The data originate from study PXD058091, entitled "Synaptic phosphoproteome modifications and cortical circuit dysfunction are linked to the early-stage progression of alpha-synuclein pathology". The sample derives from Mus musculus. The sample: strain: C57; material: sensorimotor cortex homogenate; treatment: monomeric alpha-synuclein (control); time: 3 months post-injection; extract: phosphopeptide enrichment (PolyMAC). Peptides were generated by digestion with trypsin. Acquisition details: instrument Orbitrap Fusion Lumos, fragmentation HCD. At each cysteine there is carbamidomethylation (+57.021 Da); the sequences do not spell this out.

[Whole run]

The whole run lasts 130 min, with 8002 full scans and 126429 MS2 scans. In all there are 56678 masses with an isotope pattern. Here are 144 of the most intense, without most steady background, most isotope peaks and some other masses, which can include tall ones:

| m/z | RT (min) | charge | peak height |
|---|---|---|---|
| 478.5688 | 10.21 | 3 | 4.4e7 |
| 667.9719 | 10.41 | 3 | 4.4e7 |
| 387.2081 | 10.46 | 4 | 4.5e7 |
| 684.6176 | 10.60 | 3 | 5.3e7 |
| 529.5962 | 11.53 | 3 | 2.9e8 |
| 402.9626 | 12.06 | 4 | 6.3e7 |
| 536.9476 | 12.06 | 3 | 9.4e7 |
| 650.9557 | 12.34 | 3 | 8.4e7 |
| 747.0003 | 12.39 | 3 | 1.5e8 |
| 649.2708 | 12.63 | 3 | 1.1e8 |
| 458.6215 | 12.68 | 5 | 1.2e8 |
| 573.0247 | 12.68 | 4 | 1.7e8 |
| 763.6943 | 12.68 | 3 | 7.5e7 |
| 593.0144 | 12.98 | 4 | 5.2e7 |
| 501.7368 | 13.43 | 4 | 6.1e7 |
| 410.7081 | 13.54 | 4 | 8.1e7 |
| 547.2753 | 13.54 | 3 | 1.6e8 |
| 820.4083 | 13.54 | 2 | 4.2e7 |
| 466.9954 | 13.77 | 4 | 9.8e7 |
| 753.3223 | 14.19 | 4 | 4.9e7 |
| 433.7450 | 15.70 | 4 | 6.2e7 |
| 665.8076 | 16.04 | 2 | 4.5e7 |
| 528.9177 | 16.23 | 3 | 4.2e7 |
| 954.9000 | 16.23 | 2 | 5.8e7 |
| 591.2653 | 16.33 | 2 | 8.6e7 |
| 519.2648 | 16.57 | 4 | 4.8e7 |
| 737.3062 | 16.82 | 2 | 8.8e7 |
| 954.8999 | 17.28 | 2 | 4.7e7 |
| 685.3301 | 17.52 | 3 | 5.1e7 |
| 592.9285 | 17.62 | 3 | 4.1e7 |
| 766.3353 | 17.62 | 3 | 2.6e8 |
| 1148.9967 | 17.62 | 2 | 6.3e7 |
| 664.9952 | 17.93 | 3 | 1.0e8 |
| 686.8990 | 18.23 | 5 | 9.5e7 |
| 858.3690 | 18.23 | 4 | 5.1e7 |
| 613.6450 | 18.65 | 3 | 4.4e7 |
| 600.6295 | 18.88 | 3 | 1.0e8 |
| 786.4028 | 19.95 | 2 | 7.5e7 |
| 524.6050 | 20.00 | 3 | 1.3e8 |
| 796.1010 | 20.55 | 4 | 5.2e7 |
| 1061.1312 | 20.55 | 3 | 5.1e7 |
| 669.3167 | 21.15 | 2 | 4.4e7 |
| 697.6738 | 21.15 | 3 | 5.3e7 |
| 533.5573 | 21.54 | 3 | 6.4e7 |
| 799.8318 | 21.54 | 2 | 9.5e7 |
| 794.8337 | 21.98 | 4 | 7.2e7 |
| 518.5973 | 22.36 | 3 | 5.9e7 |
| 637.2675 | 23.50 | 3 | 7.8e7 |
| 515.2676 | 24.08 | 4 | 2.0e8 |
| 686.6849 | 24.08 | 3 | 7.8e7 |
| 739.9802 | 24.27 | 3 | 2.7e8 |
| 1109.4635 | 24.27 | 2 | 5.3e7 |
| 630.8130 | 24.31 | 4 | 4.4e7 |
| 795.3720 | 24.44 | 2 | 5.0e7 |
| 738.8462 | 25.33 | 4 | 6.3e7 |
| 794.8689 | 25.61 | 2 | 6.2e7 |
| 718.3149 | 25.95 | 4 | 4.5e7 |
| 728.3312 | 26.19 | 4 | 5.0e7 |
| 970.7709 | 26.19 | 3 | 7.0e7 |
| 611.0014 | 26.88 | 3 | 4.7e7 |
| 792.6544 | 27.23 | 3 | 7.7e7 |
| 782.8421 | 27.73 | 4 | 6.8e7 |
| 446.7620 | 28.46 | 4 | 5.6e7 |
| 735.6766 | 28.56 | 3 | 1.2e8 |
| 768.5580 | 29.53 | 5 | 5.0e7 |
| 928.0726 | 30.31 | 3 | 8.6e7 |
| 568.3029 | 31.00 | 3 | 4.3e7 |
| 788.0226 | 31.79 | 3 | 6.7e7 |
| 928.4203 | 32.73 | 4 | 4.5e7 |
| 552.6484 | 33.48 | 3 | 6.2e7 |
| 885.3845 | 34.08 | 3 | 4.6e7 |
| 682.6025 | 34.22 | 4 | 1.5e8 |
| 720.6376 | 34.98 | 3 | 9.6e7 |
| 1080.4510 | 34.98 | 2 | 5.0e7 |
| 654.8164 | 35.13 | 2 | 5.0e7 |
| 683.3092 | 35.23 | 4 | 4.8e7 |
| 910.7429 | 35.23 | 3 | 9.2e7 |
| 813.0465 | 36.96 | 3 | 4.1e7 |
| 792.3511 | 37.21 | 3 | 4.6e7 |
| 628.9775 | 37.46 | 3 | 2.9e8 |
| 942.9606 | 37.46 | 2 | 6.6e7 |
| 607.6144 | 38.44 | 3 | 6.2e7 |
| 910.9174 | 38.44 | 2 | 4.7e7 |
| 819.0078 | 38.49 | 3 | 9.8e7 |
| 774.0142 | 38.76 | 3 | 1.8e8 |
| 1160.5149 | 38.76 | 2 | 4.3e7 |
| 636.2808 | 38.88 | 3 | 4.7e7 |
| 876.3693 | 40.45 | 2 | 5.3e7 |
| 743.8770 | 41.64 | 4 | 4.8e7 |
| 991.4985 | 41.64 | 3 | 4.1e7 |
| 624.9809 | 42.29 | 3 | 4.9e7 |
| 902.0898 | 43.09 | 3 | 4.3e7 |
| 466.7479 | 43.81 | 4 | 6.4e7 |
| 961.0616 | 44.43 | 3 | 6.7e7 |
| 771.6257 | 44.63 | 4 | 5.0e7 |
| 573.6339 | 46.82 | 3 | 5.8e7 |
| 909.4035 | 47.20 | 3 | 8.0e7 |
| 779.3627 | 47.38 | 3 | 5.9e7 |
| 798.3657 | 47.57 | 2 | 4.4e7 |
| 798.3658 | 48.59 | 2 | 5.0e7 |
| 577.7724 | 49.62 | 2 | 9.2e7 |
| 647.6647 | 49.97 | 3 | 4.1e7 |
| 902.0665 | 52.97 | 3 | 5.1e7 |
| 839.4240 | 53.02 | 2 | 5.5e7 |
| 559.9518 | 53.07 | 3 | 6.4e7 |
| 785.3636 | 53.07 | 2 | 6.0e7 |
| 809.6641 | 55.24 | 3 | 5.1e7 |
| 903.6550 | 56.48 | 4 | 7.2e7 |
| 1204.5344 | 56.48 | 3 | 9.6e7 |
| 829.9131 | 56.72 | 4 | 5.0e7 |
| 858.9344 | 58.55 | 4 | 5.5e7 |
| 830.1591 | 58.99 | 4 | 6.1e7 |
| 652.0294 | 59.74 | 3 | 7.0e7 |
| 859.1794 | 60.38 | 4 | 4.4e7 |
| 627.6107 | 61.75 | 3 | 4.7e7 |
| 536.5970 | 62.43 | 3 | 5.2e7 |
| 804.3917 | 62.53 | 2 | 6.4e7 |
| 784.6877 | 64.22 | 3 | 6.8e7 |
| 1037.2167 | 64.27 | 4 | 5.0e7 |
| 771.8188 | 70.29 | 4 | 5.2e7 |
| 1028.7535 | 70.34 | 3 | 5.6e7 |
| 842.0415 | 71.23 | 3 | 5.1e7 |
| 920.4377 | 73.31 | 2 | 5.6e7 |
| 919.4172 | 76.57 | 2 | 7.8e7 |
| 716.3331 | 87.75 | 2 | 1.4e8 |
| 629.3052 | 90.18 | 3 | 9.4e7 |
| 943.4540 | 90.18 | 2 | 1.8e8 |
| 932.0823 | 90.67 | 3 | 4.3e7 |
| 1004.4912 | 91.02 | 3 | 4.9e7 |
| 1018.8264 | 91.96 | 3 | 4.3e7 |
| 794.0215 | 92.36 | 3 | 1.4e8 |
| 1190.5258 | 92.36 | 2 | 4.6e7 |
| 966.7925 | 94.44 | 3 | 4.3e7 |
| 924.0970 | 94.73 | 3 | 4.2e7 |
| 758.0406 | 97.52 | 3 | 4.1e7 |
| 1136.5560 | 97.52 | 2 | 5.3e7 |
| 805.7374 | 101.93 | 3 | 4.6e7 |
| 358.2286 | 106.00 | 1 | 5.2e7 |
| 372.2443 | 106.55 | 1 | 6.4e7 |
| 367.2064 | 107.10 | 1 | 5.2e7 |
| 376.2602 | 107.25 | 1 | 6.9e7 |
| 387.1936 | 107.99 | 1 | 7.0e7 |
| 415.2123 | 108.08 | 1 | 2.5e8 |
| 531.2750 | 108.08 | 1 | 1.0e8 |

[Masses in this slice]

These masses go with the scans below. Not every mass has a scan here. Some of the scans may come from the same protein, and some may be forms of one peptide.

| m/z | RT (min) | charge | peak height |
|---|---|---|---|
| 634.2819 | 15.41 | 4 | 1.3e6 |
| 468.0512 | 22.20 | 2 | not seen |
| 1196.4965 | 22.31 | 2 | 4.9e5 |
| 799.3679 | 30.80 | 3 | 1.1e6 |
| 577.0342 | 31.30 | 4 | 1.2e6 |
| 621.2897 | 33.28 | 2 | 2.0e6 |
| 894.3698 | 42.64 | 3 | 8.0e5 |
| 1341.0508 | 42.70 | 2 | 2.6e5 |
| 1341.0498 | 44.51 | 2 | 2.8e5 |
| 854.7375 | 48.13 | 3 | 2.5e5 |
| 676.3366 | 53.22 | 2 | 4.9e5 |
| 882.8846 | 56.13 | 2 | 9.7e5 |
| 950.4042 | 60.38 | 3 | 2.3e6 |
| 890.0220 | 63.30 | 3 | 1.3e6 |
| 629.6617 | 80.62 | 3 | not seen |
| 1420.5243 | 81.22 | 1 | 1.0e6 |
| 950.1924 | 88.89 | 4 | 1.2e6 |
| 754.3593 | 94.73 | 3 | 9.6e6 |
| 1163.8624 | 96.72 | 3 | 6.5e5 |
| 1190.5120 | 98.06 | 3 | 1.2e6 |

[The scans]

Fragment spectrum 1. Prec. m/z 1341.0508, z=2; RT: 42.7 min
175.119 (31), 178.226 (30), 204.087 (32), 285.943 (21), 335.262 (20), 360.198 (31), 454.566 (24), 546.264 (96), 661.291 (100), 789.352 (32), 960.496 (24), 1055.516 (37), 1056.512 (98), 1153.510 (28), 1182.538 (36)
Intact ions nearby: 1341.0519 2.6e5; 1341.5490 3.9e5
Fragment annotation: y6 661.291, y10 1056.512, y5 546.264, y7 789.352, y3 360.198, y1 175.119
Top candidate: LQS[+79.9663]T[+79.9663]EFSPSGSEAGSPGLQN[+0.9840]GEGQR, probability 70%; other, probability 30%
Source protein: Dematin (Dmtn, Q9WV69), if the peptide is right

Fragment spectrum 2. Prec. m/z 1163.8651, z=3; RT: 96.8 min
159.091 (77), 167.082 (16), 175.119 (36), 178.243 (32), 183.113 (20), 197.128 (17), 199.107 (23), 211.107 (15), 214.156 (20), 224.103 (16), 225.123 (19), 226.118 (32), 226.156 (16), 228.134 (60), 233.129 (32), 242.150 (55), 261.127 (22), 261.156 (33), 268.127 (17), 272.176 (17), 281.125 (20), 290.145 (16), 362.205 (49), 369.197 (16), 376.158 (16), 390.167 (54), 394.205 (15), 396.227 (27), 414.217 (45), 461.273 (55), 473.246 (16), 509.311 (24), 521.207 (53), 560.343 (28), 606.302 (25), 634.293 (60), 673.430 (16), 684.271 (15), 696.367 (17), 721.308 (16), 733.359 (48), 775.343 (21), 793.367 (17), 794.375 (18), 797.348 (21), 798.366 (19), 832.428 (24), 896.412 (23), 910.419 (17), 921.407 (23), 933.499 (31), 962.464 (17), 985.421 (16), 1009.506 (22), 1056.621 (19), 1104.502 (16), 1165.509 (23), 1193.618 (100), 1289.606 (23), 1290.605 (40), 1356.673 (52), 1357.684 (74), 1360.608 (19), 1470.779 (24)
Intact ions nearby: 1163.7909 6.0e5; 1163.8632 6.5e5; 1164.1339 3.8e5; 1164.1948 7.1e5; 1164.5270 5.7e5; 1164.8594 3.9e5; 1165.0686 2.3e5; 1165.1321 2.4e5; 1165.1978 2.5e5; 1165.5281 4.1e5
Fragment annotation: y10 1193.618, y11 iso1 1357.684, internal PYEML 634.293, b2 242.150, y4 461.273, internal PYE 390.167, internal PYEM 521.207, y11 1356.673, y3 362.205, internal PYEMLV 733.359, y2 261.156, y8 933.499, y5 560.343, internal PGLQ 396.227, internal PGLQI 509.311, a2 214.156, b14-H3PO4 1360.608, b2-NH3 225.123, internal EMLV 473.246, y6 673.430
Top candidate: LQSTEFS[+79.9663]PSGSEAGS[+79.9663]PGLQIYPYEMLVVTNK, probability 25%; LQSTEFSPS[+79.9663]GSEAGS[+79.9663]PGLQIYPYEMLVVTNK, probability 20%; LQSTEFSPSGS[+79.9663]EAGS[+79.9663]PGLQIYPYEMLVVTNK, probability 20%; other, probability 35%
The doubt is over which residue is modified.
Source protein: a variant or close relative of Dematin (Dmtn, Q9WV69), if the peptide is right

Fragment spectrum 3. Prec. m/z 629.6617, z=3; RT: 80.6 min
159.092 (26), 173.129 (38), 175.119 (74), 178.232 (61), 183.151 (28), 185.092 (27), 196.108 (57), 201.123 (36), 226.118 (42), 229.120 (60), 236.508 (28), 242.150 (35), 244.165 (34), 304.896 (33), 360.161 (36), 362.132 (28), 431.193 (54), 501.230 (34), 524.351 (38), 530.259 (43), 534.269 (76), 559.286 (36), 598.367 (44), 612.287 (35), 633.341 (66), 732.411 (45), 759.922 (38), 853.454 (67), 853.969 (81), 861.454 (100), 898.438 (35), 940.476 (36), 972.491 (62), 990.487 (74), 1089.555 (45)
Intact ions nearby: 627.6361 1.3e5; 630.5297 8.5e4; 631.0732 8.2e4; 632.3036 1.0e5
Fragment annotation: y7 861.454, y4 534.269, y8 990.487, y1 175.119, y5 633.341, y8-H2O 972.491, y6 732.411, y9 1089.555, internal DIM 360.161, b2 242.150
Top candidate: LQQTQAQVEEVVDIMR, probability 99%
Source protein: Vesicle-associated membrane protein 1 (Vamp1, Q62442)

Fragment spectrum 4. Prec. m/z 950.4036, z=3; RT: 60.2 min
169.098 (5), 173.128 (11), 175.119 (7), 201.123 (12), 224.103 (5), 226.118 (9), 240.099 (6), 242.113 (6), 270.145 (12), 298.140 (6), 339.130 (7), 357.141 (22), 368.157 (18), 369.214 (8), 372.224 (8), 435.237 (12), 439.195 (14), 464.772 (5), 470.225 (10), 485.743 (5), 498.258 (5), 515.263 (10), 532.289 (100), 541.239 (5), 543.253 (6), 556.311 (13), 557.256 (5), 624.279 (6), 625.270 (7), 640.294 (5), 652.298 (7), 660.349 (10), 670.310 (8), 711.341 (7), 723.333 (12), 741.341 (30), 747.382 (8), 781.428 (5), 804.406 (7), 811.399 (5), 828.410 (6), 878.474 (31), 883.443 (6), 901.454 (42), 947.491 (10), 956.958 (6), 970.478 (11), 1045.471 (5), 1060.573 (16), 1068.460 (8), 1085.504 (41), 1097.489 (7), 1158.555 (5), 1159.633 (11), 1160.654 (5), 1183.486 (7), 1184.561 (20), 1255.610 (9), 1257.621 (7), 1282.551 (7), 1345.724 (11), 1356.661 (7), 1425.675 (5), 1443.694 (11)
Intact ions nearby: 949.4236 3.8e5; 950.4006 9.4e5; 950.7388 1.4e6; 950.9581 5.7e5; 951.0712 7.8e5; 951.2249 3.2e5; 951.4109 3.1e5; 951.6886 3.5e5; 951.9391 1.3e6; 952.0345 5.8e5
Fragment annotation: y4 532.289, y8 901.454, y10-H3PO4 1085.504, b8-H3PO4 741.341, internal PGSD 357.141, y11-H3PO4 1184.561, b2 201.123, b3-H3PO4 270.145, y3 435.237, y14-H3PO4 1443.694, a2 173.128, y9-H3PO4 970.478, y5 660.349, y4-NH3 515.263, internal PGSDL 470.225, y12-H3PO4 1255.610, internal QP 226.118, y6 747.382, y9 1068.460, b4-H3PO4 369.214, b7-H3PO4 670.310, y10 1183.486, y1 175.119, y7 804.406, y13-H3PO4 1356.661, y11 1282.551, b12-H3PO4 1097.489, y10-H3PO4 2+ 543.253, y8-H2O 883.443, internal PGS 242.113, y19-H3PO4 2+ 956.958, internal PGS-H2O 224.103, b5-H3PO4 498.258, internal AP 169.098, y9-H3PO4 2+ 485.743, internal PGSDLS 557.256
Top candidate: TVS[+79.9663]VEGDAPGSDLSTAVDS[+79.9663]PGSQPPYR, probability 90%
Source protein: a variant or close relative of IQ motif and SEC7 domain-containing protein 2 (Iqsec2, Q5DU25)

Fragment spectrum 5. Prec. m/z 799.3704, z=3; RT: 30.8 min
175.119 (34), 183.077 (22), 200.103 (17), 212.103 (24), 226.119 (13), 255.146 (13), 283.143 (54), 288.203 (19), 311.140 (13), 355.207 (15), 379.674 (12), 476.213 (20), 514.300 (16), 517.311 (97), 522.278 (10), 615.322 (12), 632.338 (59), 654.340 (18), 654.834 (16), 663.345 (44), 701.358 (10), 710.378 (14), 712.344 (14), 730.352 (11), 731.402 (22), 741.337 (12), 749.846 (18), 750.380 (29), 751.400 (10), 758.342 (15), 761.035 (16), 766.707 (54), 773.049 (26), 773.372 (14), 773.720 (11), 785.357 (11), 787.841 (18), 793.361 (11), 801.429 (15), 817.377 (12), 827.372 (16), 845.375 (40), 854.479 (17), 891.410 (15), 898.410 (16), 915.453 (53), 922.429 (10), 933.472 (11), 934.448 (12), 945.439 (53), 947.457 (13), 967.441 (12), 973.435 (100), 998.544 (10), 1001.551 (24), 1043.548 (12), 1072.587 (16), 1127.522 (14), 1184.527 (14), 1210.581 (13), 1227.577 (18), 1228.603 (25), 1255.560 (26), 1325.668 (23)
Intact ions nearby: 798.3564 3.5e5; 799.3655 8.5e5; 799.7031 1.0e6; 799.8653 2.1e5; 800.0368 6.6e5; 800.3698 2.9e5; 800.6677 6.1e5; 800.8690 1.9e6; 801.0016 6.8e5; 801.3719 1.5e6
Fragment annotation: b9 973.435, parent-H3PO4 3+ 766.707, a9 945.439, y9-H3PO4 915.453, y14-H3PO4 2+ 663.345, b8 845.375, y1 175.119, b13 1255.560, internal PGG 212.103, y14-H3PO4 1325.668, b4 476.213, b15 2+ 749.846, a13 1227.577, b8-H2O 827.372, y8 898.410, b7 758.342, b18-H2O 2+ 891.410, b12 1184.527, b7 2+ 379.674, y10-H3PO4 1043.548, b15-NH3 2+ 741.337, a8 817.377, a7 730.352, b16 2+ 793.361, y10-H3PO4 2+ 522.278
Top candidate: GMMRPNASQPGGAKDSVN[+0.9840]GT[+79.9663]LAR, probability 90%
Source protein: IQ motif and SEC7 domain-containing protein 2 (Iqsec2, Q5DU25)

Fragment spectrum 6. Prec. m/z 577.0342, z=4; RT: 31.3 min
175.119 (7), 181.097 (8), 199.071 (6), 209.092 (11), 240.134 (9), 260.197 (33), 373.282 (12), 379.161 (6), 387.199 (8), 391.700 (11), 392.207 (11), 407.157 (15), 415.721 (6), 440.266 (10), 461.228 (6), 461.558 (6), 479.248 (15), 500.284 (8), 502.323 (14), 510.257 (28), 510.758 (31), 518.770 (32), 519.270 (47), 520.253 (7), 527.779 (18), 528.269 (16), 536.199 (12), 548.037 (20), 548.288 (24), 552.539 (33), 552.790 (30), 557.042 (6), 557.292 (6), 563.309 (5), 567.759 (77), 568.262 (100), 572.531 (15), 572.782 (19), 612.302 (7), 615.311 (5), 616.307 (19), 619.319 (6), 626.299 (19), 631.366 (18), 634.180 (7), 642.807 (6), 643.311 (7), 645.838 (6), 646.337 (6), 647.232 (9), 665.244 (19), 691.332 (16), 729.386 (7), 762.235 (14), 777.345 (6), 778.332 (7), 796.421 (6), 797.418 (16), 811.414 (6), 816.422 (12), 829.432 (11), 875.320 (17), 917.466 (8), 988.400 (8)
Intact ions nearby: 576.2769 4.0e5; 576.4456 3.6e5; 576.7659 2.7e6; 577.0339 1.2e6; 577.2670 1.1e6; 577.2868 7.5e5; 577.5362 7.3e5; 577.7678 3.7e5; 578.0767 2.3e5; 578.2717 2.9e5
Fragment annotation: y14 3+ 519.270, parent-H3PO4 4+ 552.539, y10-H2O 2+ 518.770, parent-H3PO4 4+ iso1 552.790, b10 2+ 626.299, y6 616.307, parent-NH3 4+ 572.782, b18 3+ 691.332, y5 479.248, parent-H2O 4+ 572.531, y8 816.422, y4 392.207, b4-H3PO4 440.266, y9 917.466, y7 729.386, b14-H3PO4 2+ 796.421, b11-H3PO4 2+ iso1 646.337, b11-H3PO4 2+ 645.838, y5-H2O 461.228
Top candidate: TRS[+79.9663]LPDRTPFHTSLHSGTSK, probability 35%; T[+79.9663]RSLPDRTPFHTSLHSGTSK, probability 30%; TRSLPDRT[+79.9663]PFHTSLHSGTSK, probability 30%
The doubt is over which residue is modified.
Source protein: Dematin (Dmtn, Q9WV69)

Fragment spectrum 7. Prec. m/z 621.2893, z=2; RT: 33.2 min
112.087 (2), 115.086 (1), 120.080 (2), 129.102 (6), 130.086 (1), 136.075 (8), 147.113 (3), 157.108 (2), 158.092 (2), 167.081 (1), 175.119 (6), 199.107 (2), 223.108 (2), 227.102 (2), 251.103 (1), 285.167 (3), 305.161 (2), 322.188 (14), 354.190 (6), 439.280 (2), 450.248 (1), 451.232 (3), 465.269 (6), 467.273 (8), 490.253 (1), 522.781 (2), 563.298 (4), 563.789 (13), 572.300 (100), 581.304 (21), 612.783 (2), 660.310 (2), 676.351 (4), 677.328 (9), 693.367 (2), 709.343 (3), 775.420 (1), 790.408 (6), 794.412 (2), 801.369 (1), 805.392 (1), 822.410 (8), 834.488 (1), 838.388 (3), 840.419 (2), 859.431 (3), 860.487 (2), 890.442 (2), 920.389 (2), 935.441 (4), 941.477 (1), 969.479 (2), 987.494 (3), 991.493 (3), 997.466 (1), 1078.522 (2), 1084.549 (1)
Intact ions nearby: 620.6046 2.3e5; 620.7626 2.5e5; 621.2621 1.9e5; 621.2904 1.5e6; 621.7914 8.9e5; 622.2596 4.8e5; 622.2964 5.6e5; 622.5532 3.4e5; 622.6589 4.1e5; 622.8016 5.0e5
Fragment annotation: parent-H3PO4 2+ 572.300, y2 322.188, y5 677.328, b7-H3PO4 822.410, b4-H3PO4 467.273, y1 175.119, b3-H3PO4 354.190, y6 790.408, y7-H3PO4 859.431, b2 285.167, y8-H3PO4 987.494, y3 451.232, b6-H3PO4 693.367, b8-H3PO4 969.479, parent-NH3 2+ 612.783, y1-H2O 157.108, immonium F 120.080, y5-NH3 660.310, y2-NH3 305.161, internal PE 227.102, internal PE-CO 199.107, b7 920.389, y1-NH3 158.092, immonium R-NH3 112.087
Top candidate: RQS[+79.9663]IPEEFR, probability 99%
Source protein: Glutamate receptor interacting protein 2 (Grip2, G3XA20)
Probably co-isolated: YSTDVSVDEVK, 2+, precursor 621.30. Ions: y1 147.113, b2 251.103, y4 490.253, y6 676.351, y7 775.420, y8 890.442, y9 991.493, y10 1078.522

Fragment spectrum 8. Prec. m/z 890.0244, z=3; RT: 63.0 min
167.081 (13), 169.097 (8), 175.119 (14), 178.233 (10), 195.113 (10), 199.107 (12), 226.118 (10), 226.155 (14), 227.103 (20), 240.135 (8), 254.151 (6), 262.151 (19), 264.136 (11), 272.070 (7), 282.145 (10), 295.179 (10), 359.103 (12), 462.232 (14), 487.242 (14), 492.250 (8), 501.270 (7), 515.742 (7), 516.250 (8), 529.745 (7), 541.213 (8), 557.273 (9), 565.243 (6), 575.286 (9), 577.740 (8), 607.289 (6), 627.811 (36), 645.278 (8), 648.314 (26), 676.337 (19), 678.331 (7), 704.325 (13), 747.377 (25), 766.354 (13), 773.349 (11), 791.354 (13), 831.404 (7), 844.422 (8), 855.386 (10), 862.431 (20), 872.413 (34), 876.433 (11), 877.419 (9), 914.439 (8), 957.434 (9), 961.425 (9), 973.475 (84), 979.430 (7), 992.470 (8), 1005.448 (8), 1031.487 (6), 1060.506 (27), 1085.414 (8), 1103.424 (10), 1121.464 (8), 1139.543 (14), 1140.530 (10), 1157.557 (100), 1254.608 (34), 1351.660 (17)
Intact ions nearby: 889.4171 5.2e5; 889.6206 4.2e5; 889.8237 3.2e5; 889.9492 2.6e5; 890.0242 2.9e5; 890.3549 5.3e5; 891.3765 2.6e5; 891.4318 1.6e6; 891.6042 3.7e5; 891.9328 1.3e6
Fragment annotation: y10 1157.557, y8 973.475, y11 2+ 627.811, y11 1254.608, y9 1060.506, y5 648.314, y6 747.377, internal PE 227.103, y12 2+ 676.337, y2 262.151, y12 1351.660, y8 2+ 487.242, internal PK 226.155, y4 462.232, y1 175.119, y10-H2O 1139.543, b3-H2O 359.103, internal PE-CO 199.107, internal PPS-H2O 264.136, y7 876.433, y10-NH3 1140.530, internal PP 195.113, internal PPS 282.145, y17-H3PO4 2+ 957.434, b2-H2O 272.070
Top candidate: ECSLS[+79.9663]PKS[+79.9663]TS[+79.9663]PPPSPEVWAESR, probability 35%; ECS[+79.9663]LS[+79.9663]PKSTS[+79.9663]PPPSPEVWAESR, probability 15%; ECSLS[+79.9663]PKST[+79.9663]S[+79.9663]PPPSPEVWAESR, probability 10%; ECS[+79.9663]LS[+79.9663]PKS[+79.9663]TSPPPSPEVWAESR, probability 10%; other, probability 30%
The doubt is over which residue is modified.
Source protein: Dematin (Dmtn, Q9WV69), if the peptide is right

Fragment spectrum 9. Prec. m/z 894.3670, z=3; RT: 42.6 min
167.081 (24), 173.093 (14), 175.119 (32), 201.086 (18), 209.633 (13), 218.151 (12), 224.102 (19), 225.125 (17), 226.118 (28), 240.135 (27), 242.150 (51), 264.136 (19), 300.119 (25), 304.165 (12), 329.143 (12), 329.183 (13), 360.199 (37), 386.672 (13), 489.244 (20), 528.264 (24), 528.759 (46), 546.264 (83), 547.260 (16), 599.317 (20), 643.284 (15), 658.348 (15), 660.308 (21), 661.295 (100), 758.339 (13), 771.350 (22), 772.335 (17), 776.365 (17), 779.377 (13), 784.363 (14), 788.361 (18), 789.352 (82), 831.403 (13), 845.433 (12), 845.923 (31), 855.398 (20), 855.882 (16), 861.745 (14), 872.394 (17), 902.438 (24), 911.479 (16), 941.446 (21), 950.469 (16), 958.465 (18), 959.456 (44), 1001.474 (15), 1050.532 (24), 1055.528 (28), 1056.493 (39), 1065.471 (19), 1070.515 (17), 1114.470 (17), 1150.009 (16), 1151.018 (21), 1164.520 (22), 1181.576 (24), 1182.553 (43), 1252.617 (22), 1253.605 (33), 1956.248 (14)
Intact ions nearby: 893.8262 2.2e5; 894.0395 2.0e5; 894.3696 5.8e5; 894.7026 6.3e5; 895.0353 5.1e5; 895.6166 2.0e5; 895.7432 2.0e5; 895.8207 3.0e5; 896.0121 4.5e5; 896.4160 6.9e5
Fragment annotation: y6 661.295, y5 546.264, y7 789.352, b2 242.150, y10 2+ 528.759, y9 959.456, y12-H2O 1182.553, y3 360.199, y13-H2O 1253.605, y1 175.119, y8 902.438, y7-H2O 771.350, y9-H2O 941.446, y4 489.244, internal EA 201.086, y7-NH3 772.335, b2-NH3 225.125, y18-H2O 2+ 855.882, y6-H2O 643.284, internal EA-CO 173.093, b3 329.183
Top candidate: LQST[+79.9663]EFS[+79.9663]PSGSEAGSPGLQN[+0.9840]GEGQR, probability 85%; other, probability 15%
Source protein: Dematin (Dmtn, Q9WV69)

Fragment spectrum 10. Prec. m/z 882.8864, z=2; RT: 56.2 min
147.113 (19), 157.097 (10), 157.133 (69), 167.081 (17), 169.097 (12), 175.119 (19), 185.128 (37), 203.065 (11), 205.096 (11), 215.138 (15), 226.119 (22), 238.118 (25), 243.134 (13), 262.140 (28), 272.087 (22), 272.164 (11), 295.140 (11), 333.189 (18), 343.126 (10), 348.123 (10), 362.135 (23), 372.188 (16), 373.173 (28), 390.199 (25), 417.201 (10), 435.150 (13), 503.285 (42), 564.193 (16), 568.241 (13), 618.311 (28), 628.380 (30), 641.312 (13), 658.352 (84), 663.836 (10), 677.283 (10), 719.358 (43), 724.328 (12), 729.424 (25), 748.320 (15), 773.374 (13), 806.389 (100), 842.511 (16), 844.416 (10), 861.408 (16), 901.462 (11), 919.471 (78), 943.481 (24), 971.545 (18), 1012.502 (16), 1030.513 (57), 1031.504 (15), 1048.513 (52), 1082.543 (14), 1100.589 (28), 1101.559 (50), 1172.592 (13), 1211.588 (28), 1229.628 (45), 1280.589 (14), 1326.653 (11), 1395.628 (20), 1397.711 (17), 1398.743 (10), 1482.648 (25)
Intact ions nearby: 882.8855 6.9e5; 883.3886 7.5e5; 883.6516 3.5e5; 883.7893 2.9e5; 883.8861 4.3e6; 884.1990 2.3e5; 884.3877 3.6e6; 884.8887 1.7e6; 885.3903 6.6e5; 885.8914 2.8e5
Fragment annotation: y7 806.389, y8 919.471, a2 157.133, y9-H2O 1030.513, y9 1048.513, y6 719.358, y4 503.285, b2 185.128, y10 1211.588, y5 618.311, y3-NH3 373.173, y2 262.140, y3 390.199, y13-H3PO4 1482.648, y12-H3PO4 1395.628, y1 147.113, b8-H3PO4 861.408, y3-H2O 372.188, b7-H3PO4 748.320, internal EL-CO 215.138, y11-H3PO4 1280.589, internal EL 243.134, b3 272.164, y8-H2O 901.462, internal SD 203.065, internal LSTD 417.201
Top candidate: ALSDS[+79.9663]YELSTDLQDK, probability 95%
Source protein: IQ motif and SEC7 domain-containing protein 2 (Iqsec2, Q5DU25)

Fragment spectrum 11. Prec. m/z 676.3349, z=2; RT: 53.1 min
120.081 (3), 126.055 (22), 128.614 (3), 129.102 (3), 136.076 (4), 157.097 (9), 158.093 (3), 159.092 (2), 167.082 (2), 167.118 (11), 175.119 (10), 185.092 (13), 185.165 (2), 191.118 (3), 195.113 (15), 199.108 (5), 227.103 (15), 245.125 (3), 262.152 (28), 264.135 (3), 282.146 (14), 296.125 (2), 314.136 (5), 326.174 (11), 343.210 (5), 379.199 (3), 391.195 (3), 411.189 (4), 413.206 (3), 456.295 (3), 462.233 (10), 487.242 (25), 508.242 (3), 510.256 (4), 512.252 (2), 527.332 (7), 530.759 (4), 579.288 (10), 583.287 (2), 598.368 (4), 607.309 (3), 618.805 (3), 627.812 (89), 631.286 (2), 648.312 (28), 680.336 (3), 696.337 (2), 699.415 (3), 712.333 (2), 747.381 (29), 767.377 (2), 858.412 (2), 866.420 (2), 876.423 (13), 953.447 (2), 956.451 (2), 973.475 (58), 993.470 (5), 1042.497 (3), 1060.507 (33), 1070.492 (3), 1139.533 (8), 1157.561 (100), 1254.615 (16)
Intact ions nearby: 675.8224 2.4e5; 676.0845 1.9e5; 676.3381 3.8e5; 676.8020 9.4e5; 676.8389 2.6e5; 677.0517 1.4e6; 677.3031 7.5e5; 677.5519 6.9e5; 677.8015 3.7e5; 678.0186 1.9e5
Fragment annotation: y10 1157.561, y11 2+ 627.812, y8 973.475, y9 1060.507, y6 747.381, y5 648.312, y2 262.152, y8 2+ 487.242, y11 1254.615, b2 195.113, internal PE 227.103, internal PPS 282.146, y7 876.423, internal PS 185.092, a2 167.118, internal PEV 326.174, y4 462.233, y10 2+ 579.288, y1 175.119, internal PS-CO 157.097, internal PE-CO 199.108, internal SPE 314.136, internal PSPE 411.189, y9 2+ 530.759, internal PSPEV 510.256, internal PPSPE 508.242, internal SPEV 413.206, internal PPSPEV 607.309, y2-NH3 245.125, b4 379.199, y9-H2O 1042.497, y3 391.195, internal PPS-H2O 264.135, y11-H2O 2+ 618.805, y1-NH3 158.093, internal PEVWA 583.287, y8-NH3 956.451, internal PEVWAE 712.333, internal PS-H2O 167.082, immonium W 159.092, y5-NH3 631.286, internal PEVW 512.252, internal PSPEVW 696.337, y7-H2O 858.412, internal SPE-H2O 296.125
Top candidate: PPPSPEVWAESR, probability 99%
Source protein: Dematin (Dmtn, Q9WV69)

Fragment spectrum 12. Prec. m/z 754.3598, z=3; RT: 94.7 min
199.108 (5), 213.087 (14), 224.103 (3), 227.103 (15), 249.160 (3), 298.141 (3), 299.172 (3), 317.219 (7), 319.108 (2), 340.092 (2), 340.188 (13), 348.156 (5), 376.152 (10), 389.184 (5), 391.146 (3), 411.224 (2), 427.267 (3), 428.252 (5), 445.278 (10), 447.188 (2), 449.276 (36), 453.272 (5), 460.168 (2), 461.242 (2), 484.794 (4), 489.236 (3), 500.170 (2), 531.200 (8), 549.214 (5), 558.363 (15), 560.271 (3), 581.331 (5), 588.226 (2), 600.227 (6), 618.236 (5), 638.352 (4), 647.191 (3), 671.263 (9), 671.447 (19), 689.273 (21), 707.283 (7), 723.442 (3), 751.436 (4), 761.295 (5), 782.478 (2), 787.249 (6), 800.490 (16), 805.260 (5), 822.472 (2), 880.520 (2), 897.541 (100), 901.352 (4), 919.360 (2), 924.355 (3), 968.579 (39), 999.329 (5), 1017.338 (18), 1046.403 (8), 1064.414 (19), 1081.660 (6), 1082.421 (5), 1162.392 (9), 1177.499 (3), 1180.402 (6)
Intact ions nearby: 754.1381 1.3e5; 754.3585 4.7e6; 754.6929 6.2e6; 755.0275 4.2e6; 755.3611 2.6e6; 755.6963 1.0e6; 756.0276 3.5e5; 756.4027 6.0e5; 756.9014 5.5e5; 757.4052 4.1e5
Fragment annotation: y8 897.541, y9 968.579, y8 2+ 449.276, y6 671.447, b9 1017.338, y7 800.490, internal PE 227.103, y5 558.363, internal PD 213.087, internal PEI 340.188, internal PDY 376.152, y4 445.278, b10-H2O 1162.392, y3 317.219, b7-H3PO4 707.283, y10 1081.660, b10 1180.402, b7-H2O 787.249, b7 805.260, internal TP 199.108, b9-H2O 999.329, y4-NH3 428.252, b5-H3PO4 549.214, b4-H3PO4 389.184, internal PEIL 453.272, internal PEILQ 581.331, b10-H3PO4 1082.421, internal PEILQG 638.352, y9 2+ 484.794, internal LQG 299.172, b5 647.191, y4-H2O 427.267, internal APE 298.141, internal PDYIA 560.271, internal PDYI 489.236, internal CGT 319.108, b3 340.092, b9-H3PO4 919.360, internal IAPE 411.224, y7-H2O 782.478, y8-NH3 880.520
Top candidate: AS[+79.9663]TFCGTPDYIAPEILQGLK, probability 65%; AST[+79.9663]FCGTPDYIAPEILQGLK, probability 35%
The doubt is over which residue is modified.
Source protein: Protein kinase C delta type (Prkcd, P28867)

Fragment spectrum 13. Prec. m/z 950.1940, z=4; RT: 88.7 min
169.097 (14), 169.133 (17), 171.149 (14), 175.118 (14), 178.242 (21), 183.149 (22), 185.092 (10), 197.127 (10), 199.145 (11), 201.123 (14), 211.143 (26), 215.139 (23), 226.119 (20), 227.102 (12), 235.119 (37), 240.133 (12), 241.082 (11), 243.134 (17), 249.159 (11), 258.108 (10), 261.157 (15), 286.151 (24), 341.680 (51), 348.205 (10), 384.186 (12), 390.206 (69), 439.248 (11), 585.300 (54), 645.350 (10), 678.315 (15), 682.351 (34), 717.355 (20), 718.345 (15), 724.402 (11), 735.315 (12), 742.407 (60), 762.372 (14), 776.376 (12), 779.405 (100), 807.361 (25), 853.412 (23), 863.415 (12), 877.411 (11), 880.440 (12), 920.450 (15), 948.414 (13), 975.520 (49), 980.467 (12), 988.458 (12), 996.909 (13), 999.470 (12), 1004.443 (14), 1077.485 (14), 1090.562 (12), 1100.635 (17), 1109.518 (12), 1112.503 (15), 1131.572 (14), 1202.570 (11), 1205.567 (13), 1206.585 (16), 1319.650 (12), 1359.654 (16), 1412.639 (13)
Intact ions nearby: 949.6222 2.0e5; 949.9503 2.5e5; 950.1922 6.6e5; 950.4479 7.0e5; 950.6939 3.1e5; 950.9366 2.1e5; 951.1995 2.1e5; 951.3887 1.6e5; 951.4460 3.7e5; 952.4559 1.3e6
Fragment annotation: y7 779.405, y7 2+ 390.206, y5 585.300, y6 2+ 341.680, y9 975.520, y6 682.351, b2 286.151, b9-H3PO4 1112.503, y1 175.118, y7-NH3 762.372, b18-H3PO4 2+ 1004.443, b17 2+ 996.909, y11 1205.567, y10 1090.562, b20-H3PO4 2+ 1109.518, y3-NH3 384.186
Top candidate: RES[+79.9663]KEQQEDSSATSFSDLPLYLDDPVPPPSPER selected as M+1, probability 45%; RESKEQQEDS[+79.9663]SATSFSDLPLYLDDPVPPPSPER selected as M+1, probability 15%; RESKEQQEDSS[+79.9663]ATSFSDLPLYLDDPVPPPSPER selected as M+1, probability 10%; RESKEQQEDSSATS[+79.9663]FSDLPLYLDDPVPPPSPER selected as M+1, probability 5%; other, probability 25%
The doubt is over which residue is modified.
Source protein: IQ motif and SEC7 domain-containing protein 2 (Iqsec2, Q5DU25), if the peptide is right

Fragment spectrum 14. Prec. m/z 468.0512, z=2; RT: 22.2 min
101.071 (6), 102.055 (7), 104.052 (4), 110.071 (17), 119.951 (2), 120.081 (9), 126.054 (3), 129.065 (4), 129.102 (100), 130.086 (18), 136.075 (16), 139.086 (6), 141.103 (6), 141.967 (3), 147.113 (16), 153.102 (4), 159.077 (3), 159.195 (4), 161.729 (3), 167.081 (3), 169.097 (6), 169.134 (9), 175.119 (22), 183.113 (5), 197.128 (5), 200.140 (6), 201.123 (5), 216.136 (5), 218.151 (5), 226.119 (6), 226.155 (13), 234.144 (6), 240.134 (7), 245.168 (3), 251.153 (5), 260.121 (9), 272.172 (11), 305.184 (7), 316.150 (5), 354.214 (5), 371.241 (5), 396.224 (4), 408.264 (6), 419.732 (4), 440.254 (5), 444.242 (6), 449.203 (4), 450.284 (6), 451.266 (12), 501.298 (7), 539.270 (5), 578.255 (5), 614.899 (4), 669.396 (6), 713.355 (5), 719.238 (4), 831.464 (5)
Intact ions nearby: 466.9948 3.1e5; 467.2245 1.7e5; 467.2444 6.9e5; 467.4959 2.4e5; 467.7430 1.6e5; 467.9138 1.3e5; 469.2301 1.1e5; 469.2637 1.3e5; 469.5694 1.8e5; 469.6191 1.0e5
Fragment annotation: nothing assigned
Top candidate: not identified

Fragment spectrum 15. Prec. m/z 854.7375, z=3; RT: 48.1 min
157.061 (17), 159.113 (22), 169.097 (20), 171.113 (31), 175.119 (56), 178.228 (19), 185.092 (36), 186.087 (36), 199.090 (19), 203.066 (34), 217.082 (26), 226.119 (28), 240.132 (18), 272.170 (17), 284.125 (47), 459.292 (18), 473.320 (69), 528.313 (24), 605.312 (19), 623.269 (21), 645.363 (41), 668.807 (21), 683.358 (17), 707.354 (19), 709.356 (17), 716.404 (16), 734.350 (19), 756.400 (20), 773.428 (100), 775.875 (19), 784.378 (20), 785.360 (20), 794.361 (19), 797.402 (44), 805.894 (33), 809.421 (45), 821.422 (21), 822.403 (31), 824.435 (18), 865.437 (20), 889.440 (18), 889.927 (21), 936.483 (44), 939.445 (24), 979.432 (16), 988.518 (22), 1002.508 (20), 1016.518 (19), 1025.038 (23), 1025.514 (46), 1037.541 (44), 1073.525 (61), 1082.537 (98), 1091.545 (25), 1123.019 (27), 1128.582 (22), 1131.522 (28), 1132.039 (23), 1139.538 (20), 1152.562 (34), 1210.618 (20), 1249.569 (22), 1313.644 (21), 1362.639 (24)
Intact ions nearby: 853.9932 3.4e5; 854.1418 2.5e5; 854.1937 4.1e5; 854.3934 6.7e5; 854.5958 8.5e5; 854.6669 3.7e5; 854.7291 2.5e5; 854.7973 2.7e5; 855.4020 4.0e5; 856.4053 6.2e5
Fragment annotation: y8 773.428, y4 473.320, y1 175.119, b3-H2O 284.125, y9 936.483, y10 1037.541, y6 645.363, internal GAG 186.087, b2 203.066, y11 1152.562, y20-H3PO4 2+ 1025.038, y8-NH3 756.400, y15-H3PO4 2+ 775.875, y17-H3PO4 2+ 889.440, y7 716.404
Top candidate: DSVNGTLARSS[+79.9663]LEDTYGAGDGLKR, probability 50%; DSVNGTLARS[+79.9663]SLEDTYGAGDGLKR, probability 45%
The doubt is over which residue is modified.
Source protein: IQ motif and SEC7 domain-containing protein 2 (Iqsec2, Q5DU25)

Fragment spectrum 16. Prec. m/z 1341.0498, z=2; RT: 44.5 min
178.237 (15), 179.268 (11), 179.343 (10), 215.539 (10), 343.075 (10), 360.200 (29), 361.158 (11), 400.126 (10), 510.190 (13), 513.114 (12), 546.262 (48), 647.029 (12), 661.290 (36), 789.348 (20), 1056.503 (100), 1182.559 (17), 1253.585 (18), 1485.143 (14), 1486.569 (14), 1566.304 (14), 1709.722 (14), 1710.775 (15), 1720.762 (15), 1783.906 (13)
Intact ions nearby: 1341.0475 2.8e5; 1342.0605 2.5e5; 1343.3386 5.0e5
Fragment annotation: y10 1056.503, y5 546.262, y6 661.290, y3 360.200, y7 789.348, y13-H2O 1253.585, y12-H2O 1182.559, y18-H2O 1710.775, b4 510.190
Top candidate: LQS[+79.9663]TEFS[+79.9663]PSGSEAGSPGLQN[+0.9840]GEGQR, probability 30%; other, probability 70%
Source protein: Dematin (Dmtn, Q9WV69), if the peptide is right

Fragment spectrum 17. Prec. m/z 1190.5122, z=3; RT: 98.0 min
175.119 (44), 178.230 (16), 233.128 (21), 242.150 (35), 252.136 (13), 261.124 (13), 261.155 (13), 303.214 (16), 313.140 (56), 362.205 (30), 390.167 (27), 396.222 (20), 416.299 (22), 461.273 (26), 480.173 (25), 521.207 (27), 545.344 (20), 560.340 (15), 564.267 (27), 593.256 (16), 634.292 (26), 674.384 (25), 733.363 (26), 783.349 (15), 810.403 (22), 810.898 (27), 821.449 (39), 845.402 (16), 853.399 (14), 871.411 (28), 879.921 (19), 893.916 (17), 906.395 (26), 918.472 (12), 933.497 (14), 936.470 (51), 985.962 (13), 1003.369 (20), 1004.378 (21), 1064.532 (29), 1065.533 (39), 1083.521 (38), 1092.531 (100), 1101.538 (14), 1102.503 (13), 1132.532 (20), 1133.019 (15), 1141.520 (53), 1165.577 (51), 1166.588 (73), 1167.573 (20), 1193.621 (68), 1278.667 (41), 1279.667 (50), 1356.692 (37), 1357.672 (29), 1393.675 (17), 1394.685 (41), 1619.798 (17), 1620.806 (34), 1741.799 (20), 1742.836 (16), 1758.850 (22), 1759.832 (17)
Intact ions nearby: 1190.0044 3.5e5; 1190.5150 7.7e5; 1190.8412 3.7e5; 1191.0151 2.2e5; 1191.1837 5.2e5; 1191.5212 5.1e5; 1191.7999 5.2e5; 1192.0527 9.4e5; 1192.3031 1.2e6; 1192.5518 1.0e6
Fragment annotation: y10 1193.621, y11 1356.692, b2 242.150, y3 362.205, y4 461.273, y5 560.340, y8 933.497, y2 261.155
Top candidate: LQSTEFS[+79.9663]PS[+79.9663]GSEAGS[+79.9663]PGLQIYPYEMLVVTNK, probability 15%; LQS[+79.9663]TEFS[+79.9663]PSGSEAGS[+79.9663]PGLQIYPYEMLVVTNK, probability 15%; LQSTEFS[+79.9663]PSGS[+79.9663]EAGS[+79.9663]PGLQIYPYEMLVVTNK, probability 15%; LQST[+79.9663]EFS[+79.9663]PSGSEAGS[+79.9663]PGLQIYPYEMLVVTNK, probability 10%; other, probability 45%
The doubt is over which residue is modified.
Source protein: a variant or close relative of Dematin (Dmtn, Q9WV69), if the peptide is right

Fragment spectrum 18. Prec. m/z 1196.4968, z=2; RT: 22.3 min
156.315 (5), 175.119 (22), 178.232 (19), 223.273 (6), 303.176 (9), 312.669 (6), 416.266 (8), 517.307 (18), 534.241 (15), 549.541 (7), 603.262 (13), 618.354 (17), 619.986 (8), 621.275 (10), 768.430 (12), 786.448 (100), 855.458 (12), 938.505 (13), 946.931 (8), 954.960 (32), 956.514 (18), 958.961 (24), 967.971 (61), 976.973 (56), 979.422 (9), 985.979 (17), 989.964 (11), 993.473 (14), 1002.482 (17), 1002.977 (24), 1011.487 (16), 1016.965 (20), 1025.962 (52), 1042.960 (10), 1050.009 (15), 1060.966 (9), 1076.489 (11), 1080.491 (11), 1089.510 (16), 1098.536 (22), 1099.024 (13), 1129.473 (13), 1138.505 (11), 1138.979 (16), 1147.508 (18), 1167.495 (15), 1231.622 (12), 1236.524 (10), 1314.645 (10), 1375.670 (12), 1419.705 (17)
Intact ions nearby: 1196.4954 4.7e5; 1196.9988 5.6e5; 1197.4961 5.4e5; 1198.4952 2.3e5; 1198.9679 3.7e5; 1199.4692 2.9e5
Fragment annotation: y7 786.448, y21-H3PO4 2+ 976.973, y21 2+ 1025.962, y1 175.119, y21-H2O 2+ 1016.965, y4 517.307, parent-H3PO4 2+ 1147.508, y9-H3PO4 956.514, y5 618.354, y14-H3PO4 1419.705, y12-H3PO4 1231.622, y8-H3PO4 855.458, y7-H2O 768.430, y2 303.176, y3 416.266
Top candidate: SSS[+79.9663]PGAGGGHSTSTSTS[+79.9663]PATTLQR, probability 75%; S[+79.9663]SSPGAGGGHSTSTSTS[+79.9663]PATTLQR, probability 10%; other, probability 15%
The doubt is over which residue is modified.
Source protein: IQ motif and SEC7 domain-containing protein 2 (Iqsec2, Q5DU25)

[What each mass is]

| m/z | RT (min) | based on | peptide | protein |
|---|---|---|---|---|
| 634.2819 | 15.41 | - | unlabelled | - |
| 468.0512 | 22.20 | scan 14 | unlabelled | - |
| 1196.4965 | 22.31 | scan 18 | SSS[+79.9663]PGAGGGHSTSTSTS[+79.9663]PATTLQR (site uncertain) | Iqsec2 |
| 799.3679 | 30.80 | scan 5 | GMMRPNASQPGGAKDSVN[+0.9840]GT[+79.9663]LAR | Iqsec2 |
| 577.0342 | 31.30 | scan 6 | TRS[+79.9663]LPDRTPFHTSLHSGTSK (site uncertain) | Dmtn |
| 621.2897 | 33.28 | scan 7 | RQS[+79.9663]IPEEFR | Grip2 |
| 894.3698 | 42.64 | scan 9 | LQST[+79.9663]EFS[+79.9663]PSGSEAGSPGLQN[+0.9840]GEGQR | Dmtn |
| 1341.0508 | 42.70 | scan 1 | LQS[+79.9663]T[+79.9663]EFSPSGSEAGSPGLQN[+0.9840]GEGQR (uncertain) | Dmtn, if the peptide is right |
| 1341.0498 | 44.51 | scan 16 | LQS[+79.9663]TEFS[+79.9663]PSGSEAGSPGLQN[+0.9840]GEGQR (only a guess) | Dmtn, if the peptide is right |
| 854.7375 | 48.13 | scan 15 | DSVNGTLARSS[+79.9663]LEDTYGAGDGLKR (site uncertain) | Iqsec2 |
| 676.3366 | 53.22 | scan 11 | PPPSPEVWAESR | Dmtn |
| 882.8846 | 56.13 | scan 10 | ALSDS[+79.9663]YELSTDLQDK | Iqsec2 |
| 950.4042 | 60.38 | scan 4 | TVS[+79.9663]VEGDAPGSDLSTAVDS[+79.9663]PGSQPPYR | a variant or close relative of Iqsec2 |
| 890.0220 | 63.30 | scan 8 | ECSLS[+79.9663]PKS[+79.9663]TS[+79.9663]PPPSPEVWAESR (only a guess) | Dmtn, if the peptide is right |
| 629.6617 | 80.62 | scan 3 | LQQTQAQVEEVVDIMR | Vamp1 |
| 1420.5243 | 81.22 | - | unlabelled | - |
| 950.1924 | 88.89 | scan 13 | RES[+79.9663]KEQQEDSSATSFSDLPLYLDDPVPPPSPER selected as M+1 (only a guess) | Iqsec2, if the peptide is right |
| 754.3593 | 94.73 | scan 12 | AS[+79.9663]TFCGTPDYIAPEILQGLK (site uncertain) | Prkcd |
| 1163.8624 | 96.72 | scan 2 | LQSTEFS[+79.9663]PSGSEAGS[+79.9663]PGLQIYPYEMLVVTNK (only a guess) | a variant or close relative of Dmtn, if the peptide is right |
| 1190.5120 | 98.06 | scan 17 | LQSTEFS[+79.9663]PS[+79.9663]GSEAGS[+79.9663]PGLQIYPYEMLVVTNK (only a guess) | a variant or close relative of Dmtn, if the peptide is right |

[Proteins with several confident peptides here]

- Scans 4, 5, 10, 15 and 18: 5 peptides of IQ motif and SEC7 domain-containing protein 2 (Iqsec2, Q5DU25) or of its close relatives. Scan 13 may belong here too.
- Scans 6, 9 and 11: 3 peptides of Dematin (Dmtn, Q9WV69). These scans cover residues 93-104, 267-286 and 301-325 of its 405 residues. Scans 1, 2, 8, 16 and 17 may belong here too.